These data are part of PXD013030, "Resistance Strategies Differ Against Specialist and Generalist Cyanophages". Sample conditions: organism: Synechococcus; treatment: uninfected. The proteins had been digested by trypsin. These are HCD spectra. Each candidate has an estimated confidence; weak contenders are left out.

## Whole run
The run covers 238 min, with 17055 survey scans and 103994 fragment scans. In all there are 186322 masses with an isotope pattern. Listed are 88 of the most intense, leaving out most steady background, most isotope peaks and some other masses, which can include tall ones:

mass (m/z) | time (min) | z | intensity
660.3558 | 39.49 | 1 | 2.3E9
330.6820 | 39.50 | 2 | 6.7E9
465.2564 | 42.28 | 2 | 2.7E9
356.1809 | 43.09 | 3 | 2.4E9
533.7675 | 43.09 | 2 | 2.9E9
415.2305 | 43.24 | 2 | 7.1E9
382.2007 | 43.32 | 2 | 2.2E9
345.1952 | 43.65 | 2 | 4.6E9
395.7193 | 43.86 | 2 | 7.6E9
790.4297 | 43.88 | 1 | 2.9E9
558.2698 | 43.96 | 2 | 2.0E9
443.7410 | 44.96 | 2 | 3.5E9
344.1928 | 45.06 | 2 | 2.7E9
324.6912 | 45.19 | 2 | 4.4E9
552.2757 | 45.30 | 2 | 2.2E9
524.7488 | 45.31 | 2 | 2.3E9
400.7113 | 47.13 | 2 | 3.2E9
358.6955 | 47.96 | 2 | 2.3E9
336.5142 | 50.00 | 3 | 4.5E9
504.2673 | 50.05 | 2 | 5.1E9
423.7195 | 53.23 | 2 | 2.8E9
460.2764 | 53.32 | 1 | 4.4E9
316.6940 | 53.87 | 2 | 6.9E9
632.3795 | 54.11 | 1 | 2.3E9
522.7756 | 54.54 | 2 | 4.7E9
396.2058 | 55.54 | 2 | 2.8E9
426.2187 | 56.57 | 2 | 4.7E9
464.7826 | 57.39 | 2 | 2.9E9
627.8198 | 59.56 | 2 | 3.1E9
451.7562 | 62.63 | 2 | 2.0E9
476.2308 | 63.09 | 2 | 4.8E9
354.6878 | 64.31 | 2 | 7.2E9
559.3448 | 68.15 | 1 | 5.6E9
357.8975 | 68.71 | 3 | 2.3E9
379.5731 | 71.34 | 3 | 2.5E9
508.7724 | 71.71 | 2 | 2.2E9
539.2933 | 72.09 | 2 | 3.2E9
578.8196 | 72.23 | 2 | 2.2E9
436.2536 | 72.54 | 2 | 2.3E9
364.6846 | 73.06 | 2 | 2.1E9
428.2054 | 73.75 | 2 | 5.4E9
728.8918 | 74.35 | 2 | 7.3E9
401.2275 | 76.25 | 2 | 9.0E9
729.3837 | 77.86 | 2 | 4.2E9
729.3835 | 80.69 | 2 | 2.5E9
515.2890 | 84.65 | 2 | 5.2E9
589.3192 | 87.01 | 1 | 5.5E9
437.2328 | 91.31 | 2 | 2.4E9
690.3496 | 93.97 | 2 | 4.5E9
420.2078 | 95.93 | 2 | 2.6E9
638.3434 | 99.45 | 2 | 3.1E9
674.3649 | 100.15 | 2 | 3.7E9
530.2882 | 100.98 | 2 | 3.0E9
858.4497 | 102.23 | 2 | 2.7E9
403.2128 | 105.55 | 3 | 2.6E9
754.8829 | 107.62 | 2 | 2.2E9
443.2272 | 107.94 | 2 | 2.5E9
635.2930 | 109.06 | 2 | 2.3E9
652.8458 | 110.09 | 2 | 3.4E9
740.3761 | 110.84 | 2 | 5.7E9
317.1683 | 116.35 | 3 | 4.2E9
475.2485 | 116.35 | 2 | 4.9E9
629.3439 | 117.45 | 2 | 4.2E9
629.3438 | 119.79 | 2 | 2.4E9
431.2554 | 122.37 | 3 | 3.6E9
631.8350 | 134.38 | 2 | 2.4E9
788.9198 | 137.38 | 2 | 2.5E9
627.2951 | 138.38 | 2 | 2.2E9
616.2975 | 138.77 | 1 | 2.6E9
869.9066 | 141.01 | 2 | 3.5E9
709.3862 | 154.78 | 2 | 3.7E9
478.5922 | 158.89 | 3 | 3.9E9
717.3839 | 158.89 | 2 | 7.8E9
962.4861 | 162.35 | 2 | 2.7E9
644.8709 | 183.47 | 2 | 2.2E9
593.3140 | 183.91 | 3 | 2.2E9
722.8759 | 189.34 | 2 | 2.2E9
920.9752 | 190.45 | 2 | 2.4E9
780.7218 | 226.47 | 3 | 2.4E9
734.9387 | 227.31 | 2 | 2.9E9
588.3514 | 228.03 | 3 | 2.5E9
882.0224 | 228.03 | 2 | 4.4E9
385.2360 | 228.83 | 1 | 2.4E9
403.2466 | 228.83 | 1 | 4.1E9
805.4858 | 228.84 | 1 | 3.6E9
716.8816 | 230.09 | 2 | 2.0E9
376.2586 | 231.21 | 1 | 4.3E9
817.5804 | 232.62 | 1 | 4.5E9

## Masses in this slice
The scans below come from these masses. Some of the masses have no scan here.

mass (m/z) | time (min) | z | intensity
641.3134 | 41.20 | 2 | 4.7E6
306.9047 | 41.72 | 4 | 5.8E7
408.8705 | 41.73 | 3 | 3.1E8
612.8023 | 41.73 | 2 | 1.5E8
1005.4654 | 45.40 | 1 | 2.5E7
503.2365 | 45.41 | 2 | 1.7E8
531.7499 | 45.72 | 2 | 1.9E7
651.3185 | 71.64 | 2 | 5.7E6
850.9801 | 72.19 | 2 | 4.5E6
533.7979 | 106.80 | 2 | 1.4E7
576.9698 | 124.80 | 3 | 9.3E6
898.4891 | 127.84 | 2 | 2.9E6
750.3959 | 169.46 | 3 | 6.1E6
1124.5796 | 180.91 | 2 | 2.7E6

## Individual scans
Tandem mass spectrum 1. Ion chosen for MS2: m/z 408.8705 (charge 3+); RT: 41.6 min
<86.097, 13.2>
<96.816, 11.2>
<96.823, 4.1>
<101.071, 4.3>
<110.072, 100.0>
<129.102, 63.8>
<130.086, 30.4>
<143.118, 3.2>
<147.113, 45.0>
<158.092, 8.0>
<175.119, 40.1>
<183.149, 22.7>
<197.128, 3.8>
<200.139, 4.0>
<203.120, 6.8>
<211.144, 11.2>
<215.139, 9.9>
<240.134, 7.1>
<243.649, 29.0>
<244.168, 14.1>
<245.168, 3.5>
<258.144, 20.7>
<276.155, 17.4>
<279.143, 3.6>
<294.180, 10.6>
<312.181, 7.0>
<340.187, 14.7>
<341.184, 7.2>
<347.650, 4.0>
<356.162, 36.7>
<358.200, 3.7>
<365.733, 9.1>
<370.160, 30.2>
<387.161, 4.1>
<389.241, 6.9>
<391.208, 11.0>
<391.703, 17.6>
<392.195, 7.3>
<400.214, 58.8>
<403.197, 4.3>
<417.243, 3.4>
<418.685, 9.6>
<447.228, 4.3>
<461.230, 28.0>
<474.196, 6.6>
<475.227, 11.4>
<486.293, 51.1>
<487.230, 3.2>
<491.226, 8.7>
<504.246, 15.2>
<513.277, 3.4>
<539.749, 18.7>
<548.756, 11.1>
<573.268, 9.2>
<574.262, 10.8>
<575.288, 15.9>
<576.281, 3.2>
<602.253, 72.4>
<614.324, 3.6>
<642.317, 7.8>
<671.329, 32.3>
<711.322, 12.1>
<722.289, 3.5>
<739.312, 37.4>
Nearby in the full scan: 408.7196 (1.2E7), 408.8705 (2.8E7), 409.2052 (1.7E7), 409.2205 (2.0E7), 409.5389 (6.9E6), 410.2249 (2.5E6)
Best match: DRDSQHPIEK
Confidence in the match: 99%
Peak assignments:
- L/I immonium, 86.097
- Q immonium, 101.071
- H immonium, 110.072
- y1-H2O, 129.102
- y1-NH3, 130.086
- y1, 147.113
- internal-PI-CO, 183.149
- internal-PI, 211.144
- y4++, 243.649
- y2-H2O, 258.144
- y2, 276.155
- y5++, 312.181
- internal-PIE, 340.187
- b6++, 370.160
- b3, 387.161
- y3, 389.241
- precursor-NH3+++, 403.197
- b7++, 418.685
- b4, 474.196
- b8++, 475.227
- y4, 486.293
- internal-RDSQ, 487.230
- b9++, 539.749
- a5, 574.262
- b5, 602.253
- b6-NH3, 722.289
- b6, 739.312

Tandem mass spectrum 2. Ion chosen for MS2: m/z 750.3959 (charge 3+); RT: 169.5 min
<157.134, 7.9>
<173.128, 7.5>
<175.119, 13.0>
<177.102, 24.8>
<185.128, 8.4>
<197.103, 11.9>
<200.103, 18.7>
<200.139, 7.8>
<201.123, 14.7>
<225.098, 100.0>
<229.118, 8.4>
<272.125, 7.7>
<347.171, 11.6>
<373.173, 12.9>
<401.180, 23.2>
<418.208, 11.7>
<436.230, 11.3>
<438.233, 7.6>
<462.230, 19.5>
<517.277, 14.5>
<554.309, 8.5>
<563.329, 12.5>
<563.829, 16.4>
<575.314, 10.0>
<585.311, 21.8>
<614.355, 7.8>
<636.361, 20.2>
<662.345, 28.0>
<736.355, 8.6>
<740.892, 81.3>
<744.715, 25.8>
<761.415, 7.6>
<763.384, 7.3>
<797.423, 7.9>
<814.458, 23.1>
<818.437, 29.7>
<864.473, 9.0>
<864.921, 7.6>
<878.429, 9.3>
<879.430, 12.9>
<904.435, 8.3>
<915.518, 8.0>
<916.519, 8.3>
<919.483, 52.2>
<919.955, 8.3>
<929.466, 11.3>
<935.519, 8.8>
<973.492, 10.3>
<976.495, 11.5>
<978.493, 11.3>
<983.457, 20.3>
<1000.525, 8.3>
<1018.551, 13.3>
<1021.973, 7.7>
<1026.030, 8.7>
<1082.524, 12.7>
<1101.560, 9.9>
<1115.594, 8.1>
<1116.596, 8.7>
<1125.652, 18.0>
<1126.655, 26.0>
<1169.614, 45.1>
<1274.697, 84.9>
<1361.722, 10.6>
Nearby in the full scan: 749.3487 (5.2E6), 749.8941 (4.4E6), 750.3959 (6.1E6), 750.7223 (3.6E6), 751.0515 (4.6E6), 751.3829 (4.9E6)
Best match: AQFAVLTNGAANAVTGVSLGGSNK isolated at M+2
Confidence in the match: 85%
Lower-ranked matches: AQFAVLTN(deam)GAANAVTGVSLGGSNK isolated at M+1 - 10%
Deamidation and a 13C precursor both add about 1 Da.
Peak assignments (first sequence):
- b2, 200.103
- b3, 347.171
- b4-NH3, 401.180
- b4, 418.208
- y5, 462.230
- b5, 517.277
- y6, 575.314
- y7, 662.345
- y8, 761.415
- y9, 818.437
- y10, 919.483
- y11, 1018.551

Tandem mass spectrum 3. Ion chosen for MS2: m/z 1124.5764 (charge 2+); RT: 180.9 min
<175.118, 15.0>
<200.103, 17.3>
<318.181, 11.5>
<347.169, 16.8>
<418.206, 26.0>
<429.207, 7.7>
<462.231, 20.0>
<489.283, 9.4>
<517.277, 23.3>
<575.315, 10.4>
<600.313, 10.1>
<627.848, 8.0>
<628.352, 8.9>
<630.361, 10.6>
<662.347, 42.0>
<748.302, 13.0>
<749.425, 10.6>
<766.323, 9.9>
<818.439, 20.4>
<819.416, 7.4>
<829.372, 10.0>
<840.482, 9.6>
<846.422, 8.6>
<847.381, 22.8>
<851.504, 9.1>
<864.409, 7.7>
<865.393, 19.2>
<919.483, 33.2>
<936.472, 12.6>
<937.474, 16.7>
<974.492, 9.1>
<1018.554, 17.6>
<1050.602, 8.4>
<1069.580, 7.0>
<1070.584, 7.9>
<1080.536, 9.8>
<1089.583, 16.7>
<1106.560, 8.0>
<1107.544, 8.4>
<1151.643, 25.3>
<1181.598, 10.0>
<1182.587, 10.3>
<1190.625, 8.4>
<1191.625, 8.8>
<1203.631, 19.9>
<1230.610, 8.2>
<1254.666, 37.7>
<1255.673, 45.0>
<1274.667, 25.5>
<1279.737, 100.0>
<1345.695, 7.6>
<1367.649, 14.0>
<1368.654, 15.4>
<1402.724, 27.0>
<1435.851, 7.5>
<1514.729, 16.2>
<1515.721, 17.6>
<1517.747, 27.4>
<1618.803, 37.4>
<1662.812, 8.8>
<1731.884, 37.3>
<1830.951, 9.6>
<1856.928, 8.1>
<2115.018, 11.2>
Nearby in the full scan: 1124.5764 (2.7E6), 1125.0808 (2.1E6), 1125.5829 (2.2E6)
Best match: AQFAVLTN(deam)GAANAVTGVSLGGSNK
Confidence in the match: 99%
Peak assignments:
- b2, 200.103
- internal-FAV, 318.181
- b3, 347.169
- b4, 418.206
- y5, 462.231
- a5, 489.283
- b5, 517.277
- y6, 575.315
- b6, 630.361
- y7, 662.347
- y9, 818.439
- y10, 919.483
- b10, 974.492
- y11, 1018.554
- y12, 1089.583
- y13, 1203.631
- b13, 1230.610
- y14, 1274.667
- y15, 1345.695
- y16, 1402.724
- y17, 1517.747
- y18, 1618.803
- y19, 1731.884
- y20, 1830.951

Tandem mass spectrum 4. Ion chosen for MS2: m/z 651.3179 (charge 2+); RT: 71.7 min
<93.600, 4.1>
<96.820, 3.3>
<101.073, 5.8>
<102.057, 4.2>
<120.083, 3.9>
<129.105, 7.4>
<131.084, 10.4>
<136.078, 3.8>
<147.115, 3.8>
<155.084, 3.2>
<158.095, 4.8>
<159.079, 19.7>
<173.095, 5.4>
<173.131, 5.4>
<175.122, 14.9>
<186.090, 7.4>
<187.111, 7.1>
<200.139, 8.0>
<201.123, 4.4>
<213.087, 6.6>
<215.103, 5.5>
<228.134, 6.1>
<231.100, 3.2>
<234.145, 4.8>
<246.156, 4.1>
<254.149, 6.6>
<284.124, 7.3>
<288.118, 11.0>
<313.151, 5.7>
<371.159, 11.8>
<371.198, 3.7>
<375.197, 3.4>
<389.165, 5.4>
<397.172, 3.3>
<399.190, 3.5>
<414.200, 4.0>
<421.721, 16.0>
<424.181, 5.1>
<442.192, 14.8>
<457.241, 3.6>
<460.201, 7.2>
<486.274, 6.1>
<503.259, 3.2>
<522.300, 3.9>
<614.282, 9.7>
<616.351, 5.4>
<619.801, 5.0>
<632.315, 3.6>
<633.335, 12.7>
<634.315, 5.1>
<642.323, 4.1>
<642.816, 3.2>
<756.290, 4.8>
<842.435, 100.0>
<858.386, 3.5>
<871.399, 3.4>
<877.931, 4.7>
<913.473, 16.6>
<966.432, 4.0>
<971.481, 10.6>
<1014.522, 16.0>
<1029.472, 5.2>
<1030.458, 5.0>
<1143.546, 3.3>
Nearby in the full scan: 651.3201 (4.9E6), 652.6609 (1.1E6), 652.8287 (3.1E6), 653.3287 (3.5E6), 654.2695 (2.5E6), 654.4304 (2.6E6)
Best match: SAETAPELQEAR
Confidence in the match: 99%
Peak assignments:
- a2, 131.084
- y1-NH3, 158.095
- b2, 159.079
- y1, 175.122
- y2, 246.156
- b3, 288.118
- b4-H2O, 371.159
- y3, 375.197
- b4, 389.165
- internal-ETAP, 399.190
- y7++, 421.721
- b5-H2O, 442.192
- y8++, 457.241
- b5, 460.201
- y4, 503.259
- y5, 616.351
- precursor-H2O++, 642.323
- precursor-NH3++, 642.816
- y7, 842.435
- y8, 913.473
- y9, 1014.522
- y10, 1143.546

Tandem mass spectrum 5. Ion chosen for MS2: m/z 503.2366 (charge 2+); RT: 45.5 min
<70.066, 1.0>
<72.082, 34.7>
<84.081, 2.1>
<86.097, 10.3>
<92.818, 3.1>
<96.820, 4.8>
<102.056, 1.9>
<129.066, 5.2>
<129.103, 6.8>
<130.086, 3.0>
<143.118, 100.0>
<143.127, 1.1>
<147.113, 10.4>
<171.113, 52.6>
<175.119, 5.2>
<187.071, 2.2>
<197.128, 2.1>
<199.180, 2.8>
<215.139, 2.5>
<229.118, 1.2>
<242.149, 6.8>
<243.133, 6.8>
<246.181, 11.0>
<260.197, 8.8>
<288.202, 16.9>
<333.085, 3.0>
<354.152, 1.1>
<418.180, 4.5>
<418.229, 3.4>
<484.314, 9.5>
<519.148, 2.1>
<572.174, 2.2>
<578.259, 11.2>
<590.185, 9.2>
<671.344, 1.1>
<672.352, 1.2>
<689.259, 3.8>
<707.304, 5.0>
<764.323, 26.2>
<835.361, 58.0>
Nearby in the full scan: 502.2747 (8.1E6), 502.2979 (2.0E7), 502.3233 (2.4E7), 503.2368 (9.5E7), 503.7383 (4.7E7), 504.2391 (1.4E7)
Best match: AVAGEC(cam)GDVK
Confidence in the match: 99%
Peak assignments:
- V immonium, 72.082
- K-NH3 immonium, 84.081
- E immonium, 102.056
- internal-AG, 129.066
- y1-H2O, 129.103
- y1-NH3, 130.086
- a2, 143.118
- y1, 147.113
- b2, 171.113
- internal-GE, 187.071
- b3, 242.149
- y2, 246.181
- internal-C(cam)GD, 333.085
- y6++, 354.152
- y8++, 418.180
- y4, 418.229
- y5, 578.259
- y6, 707.304
- y7, 764.323
- y8, 835.361

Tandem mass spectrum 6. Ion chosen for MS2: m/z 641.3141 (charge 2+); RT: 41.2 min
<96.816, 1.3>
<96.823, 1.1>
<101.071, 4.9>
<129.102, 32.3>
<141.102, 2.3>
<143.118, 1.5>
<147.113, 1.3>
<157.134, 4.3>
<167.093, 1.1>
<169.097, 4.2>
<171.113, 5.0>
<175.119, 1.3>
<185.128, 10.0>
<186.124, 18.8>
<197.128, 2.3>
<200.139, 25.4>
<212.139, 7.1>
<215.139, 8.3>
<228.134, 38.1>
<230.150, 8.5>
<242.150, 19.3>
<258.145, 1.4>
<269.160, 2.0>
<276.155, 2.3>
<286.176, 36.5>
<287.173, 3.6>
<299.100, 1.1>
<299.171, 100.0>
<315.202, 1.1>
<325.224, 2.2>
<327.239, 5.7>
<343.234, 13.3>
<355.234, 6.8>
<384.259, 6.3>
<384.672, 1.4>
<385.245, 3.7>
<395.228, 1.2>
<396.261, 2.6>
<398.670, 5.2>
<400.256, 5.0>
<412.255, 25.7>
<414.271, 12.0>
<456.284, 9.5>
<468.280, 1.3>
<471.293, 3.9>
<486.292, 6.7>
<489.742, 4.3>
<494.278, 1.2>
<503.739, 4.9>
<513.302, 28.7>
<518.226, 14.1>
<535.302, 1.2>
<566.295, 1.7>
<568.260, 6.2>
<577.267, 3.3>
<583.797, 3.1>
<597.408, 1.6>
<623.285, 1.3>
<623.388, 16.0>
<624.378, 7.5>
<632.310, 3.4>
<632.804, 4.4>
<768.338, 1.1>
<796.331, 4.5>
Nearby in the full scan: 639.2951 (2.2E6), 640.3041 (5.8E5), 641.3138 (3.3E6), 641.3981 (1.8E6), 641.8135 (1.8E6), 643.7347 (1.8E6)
Best match: DRDSQH(cam)PIEK
Confidence in the match: 25%
Lower-ranked matches: DRD(cam)SQHPIEK - 5%; other - 70%
Localization is not certain.
Peak assignments (first sequence):
- Q immonium, 101.071
- y1-H2O, 129.102
- y1, 147.113
- y2-H2O, 258.145
- y2, 276.155
- b6++, 398.670
- y4-H2O, 468.280
- y4, 486.292
- b8++, 503.739
- b9++, 568.260
- y9++, 583.797
- precursor-H2O++, 632.310
- precursor-NH3++, 632.804
- a6, 768.338
- b6, 796.331

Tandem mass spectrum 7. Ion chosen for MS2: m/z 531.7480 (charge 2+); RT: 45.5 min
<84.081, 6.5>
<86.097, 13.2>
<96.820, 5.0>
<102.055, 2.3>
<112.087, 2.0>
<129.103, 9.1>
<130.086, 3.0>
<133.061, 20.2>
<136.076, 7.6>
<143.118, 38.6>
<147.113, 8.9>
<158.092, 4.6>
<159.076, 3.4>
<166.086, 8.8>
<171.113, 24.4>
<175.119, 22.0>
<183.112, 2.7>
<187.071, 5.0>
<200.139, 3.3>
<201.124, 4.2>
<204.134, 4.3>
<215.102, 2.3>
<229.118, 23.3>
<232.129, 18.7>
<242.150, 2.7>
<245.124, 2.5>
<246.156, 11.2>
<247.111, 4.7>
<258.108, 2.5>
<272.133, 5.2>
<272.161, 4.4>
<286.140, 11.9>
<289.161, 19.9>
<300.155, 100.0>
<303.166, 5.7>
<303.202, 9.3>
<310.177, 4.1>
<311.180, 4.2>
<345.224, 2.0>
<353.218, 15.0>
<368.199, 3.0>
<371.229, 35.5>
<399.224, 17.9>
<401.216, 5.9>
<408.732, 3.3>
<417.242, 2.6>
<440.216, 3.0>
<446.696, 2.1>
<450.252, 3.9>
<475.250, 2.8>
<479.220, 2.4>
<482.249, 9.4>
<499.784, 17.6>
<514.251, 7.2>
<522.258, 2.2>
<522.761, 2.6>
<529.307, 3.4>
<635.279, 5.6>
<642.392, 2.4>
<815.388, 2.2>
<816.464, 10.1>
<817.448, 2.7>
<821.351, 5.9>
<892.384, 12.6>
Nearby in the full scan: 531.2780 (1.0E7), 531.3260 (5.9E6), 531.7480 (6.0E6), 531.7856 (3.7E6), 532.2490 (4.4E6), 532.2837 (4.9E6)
Best match: AVAGEC(cam)GD(cam)VK
Confidence in the match: 35%
Lower-ranked matches: other - 65%
Peak assignments:
- K-NH3 immonium, 84.081
- E immonium, 102.055
- y1-H2O, 129.103
- y1-NH3, 130.086
- a2, 143.118
- y1, 147.113
- b2, 171.113
- b3, 242.150
- y8++, 446.696
- y4, 475.250
- y5, 635.279
- y7, 821.351
- y8, 892.384

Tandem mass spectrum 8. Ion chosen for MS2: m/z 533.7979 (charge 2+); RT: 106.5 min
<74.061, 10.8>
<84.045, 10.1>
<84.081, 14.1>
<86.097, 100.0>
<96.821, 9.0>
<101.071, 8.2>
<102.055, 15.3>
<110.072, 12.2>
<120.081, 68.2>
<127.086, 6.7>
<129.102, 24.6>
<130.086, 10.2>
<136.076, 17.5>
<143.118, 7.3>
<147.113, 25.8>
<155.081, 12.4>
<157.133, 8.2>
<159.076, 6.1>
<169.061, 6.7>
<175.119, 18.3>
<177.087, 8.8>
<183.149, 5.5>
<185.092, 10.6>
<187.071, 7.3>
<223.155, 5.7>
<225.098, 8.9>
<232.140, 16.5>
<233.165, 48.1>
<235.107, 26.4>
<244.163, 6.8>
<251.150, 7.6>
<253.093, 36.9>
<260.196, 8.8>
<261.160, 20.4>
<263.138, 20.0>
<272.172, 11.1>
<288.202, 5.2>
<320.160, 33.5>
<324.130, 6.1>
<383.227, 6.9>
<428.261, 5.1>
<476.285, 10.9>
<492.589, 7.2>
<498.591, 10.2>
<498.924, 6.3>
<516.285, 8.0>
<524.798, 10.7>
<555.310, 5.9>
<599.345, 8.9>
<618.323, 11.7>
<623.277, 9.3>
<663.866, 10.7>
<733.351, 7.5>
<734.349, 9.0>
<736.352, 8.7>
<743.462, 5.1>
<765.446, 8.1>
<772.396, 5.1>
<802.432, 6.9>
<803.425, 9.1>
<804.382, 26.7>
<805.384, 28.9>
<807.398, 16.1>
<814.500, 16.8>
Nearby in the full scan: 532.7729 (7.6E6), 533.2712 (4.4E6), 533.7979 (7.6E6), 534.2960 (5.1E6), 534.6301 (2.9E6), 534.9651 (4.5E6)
Best match: DHADALLAIK
Confidence in the match: 99%
Peak assignments:
- K-NH3 immonium, 84.081
- L/I immonium, 86.097
- H immonium, 110.072
- y1-H2O, 129.102
- y1-NH3, 130.086
- y1, 147.113
- a2, 225.098
- b2, 253.093
- y2, 260.196
- b3, 324.130
- y9++, 476.285
- precursor-H2O++, 524.798
- b6, 623.277
- b7, 736.352
- y7, 743.462
- b8, 807.398
- y8, 814.500

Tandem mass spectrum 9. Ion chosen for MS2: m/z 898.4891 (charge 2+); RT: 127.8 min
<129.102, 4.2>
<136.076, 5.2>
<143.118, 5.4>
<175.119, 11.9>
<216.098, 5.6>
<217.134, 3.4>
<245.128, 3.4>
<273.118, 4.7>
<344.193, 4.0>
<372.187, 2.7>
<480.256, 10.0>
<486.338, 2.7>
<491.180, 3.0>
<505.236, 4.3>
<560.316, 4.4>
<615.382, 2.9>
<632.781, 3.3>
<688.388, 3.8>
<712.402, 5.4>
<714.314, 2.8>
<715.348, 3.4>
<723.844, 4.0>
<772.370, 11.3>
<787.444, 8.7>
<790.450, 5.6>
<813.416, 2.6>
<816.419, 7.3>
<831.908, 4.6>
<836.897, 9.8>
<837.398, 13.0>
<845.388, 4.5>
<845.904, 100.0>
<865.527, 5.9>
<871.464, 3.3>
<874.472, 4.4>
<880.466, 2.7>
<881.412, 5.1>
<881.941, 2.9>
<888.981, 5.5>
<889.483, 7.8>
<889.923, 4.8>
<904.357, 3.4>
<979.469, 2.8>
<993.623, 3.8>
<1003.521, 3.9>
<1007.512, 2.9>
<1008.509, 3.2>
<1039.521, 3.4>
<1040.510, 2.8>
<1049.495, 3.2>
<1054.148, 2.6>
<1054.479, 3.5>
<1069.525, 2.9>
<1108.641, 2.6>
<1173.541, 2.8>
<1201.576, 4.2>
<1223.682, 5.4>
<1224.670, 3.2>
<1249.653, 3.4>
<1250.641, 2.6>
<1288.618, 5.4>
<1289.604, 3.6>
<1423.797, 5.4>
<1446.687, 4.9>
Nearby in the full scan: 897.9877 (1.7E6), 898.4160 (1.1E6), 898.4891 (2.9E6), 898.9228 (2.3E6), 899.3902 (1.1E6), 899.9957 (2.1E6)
Best match: SQGVSIDDKHIEVIVR isolated at M+1
Confidence in the match: 99%
Peak assignments:
- y1, 175.119
- b2, 216.098
- a3, 245.128
- b3, 273.118
- a4, 344.193
- b4, 372.187
- y4, 486.338
- y5, 615.382
- y12++, 712.402
- y14++, 790.450
- y7, 865.527
- precursor-H2O++, 888.981
- precursor-NH3++, 889.483
- y8, 993.623
- b10-H2O, 1049.495
- y9, 1108.641
- y10, 1223.682
- y12, 1423.797

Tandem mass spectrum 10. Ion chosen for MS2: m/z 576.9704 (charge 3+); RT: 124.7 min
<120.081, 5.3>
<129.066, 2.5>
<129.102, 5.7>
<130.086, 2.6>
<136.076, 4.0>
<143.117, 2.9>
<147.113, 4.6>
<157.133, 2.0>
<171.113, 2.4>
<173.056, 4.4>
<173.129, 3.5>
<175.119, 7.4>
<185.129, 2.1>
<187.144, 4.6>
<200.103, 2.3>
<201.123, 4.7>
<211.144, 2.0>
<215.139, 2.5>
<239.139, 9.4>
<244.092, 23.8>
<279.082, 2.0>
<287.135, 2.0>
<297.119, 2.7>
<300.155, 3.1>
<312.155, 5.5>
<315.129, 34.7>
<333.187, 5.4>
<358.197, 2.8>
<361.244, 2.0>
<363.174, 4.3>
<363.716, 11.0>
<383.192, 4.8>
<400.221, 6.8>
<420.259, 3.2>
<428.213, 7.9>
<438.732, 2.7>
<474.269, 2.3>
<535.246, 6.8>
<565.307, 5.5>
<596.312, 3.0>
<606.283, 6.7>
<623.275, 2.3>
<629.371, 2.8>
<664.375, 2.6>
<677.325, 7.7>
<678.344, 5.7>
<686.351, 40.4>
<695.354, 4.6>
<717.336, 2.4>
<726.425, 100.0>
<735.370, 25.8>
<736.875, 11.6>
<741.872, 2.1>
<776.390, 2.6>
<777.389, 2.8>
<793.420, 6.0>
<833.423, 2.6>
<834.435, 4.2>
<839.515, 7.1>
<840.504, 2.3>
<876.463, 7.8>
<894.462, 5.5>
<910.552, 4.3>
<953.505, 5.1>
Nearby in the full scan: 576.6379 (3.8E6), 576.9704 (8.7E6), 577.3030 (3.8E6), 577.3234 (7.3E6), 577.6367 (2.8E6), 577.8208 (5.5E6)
Best match: (ac)-TLTPNRVEVAASDSAR
Confidence in the match: 90%
Peak assignments:
- y1, 175.119
- b2-H2O, 239.139
- internal-EVA, 300.155
- y3, 333.187
- b3, 358.197
- y5, 535.246
- internal-PNRVE, 596.312
- y6, 606.283
- y7, 677.325
- y13++, 686.351
- y14++, 736.875
- y8, 776.390
- y15++, 793.420
- b8, 953.505
Probably mixed in: DGAALPGALAAAR/2 at m/z 577.32, with b2 173.056, b3 244.092, b4 315.129, b5 428.213, y7 629.371, y8 726.425, y10 910.552

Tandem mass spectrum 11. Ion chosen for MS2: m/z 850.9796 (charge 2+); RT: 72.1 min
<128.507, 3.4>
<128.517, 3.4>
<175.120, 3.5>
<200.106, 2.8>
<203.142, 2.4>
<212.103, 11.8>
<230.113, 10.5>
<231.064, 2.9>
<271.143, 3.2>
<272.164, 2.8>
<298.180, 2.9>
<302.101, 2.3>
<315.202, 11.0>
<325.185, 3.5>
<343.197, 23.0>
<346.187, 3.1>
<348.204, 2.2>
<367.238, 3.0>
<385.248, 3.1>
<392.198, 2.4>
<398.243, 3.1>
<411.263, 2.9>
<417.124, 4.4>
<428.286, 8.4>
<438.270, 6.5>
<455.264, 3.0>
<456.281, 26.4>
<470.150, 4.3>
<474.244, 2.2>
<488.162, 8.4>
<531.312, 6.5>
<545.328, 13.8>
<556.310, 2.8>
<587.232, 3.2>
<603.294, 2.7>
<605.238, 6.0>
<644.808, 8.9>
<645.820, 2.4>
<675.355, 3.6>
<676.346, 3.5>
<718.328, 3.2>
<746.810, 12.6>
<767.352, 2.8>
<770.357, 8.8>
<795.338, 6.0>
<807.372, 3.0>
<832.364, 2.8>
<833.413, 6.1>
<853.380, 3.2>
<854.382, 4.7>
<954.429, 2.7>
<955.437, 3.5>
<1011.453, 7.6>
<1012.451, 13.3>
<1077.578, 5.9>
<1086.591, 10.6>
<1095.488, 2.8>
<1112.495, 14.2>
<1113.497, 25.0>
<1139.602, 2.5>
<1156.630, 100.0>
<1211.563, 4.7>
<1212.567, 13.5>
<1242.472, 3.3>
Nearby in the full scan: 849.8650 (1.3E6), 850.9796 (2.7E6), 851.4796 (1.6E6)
Best match: no reliable match

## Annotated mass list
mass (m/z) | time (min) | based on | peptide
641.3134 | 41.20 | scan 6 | DRDSQH(cam)PIEK (only a guess)
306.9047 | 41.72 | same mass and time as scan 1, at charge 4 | DRDSQHPIEK
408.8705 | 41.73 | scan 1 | DRDSQHPIEK
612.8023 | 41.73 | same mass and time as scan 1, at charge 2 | DRDSQHPIEK
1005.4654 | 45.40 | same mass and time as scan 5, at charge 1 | AVAGEC(cam)GDVK
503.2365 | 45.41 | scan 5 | AVAGEC(cam)GDVK
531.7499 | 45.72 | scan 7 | AVAGEC(cam)GD(cam)VK (only a guess)
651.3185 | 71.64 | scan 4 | SAETAPELQEAR
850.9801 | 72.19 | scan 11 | unknown
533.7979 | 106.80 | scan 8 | DHADALLAIK
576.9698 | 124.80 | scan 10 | (ac)-TLTPNRVEVAASDSAR
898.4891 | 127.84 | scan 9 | SQGVSIDDKHIEVIVR isolated at M+1
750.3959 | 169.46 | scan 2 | AQFAVLTNGAANAVTGVSLGGSNK isolated at M+2
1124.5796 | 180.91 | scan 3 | AQFAVLTN(deam)GAANAVTGVSLGGSNK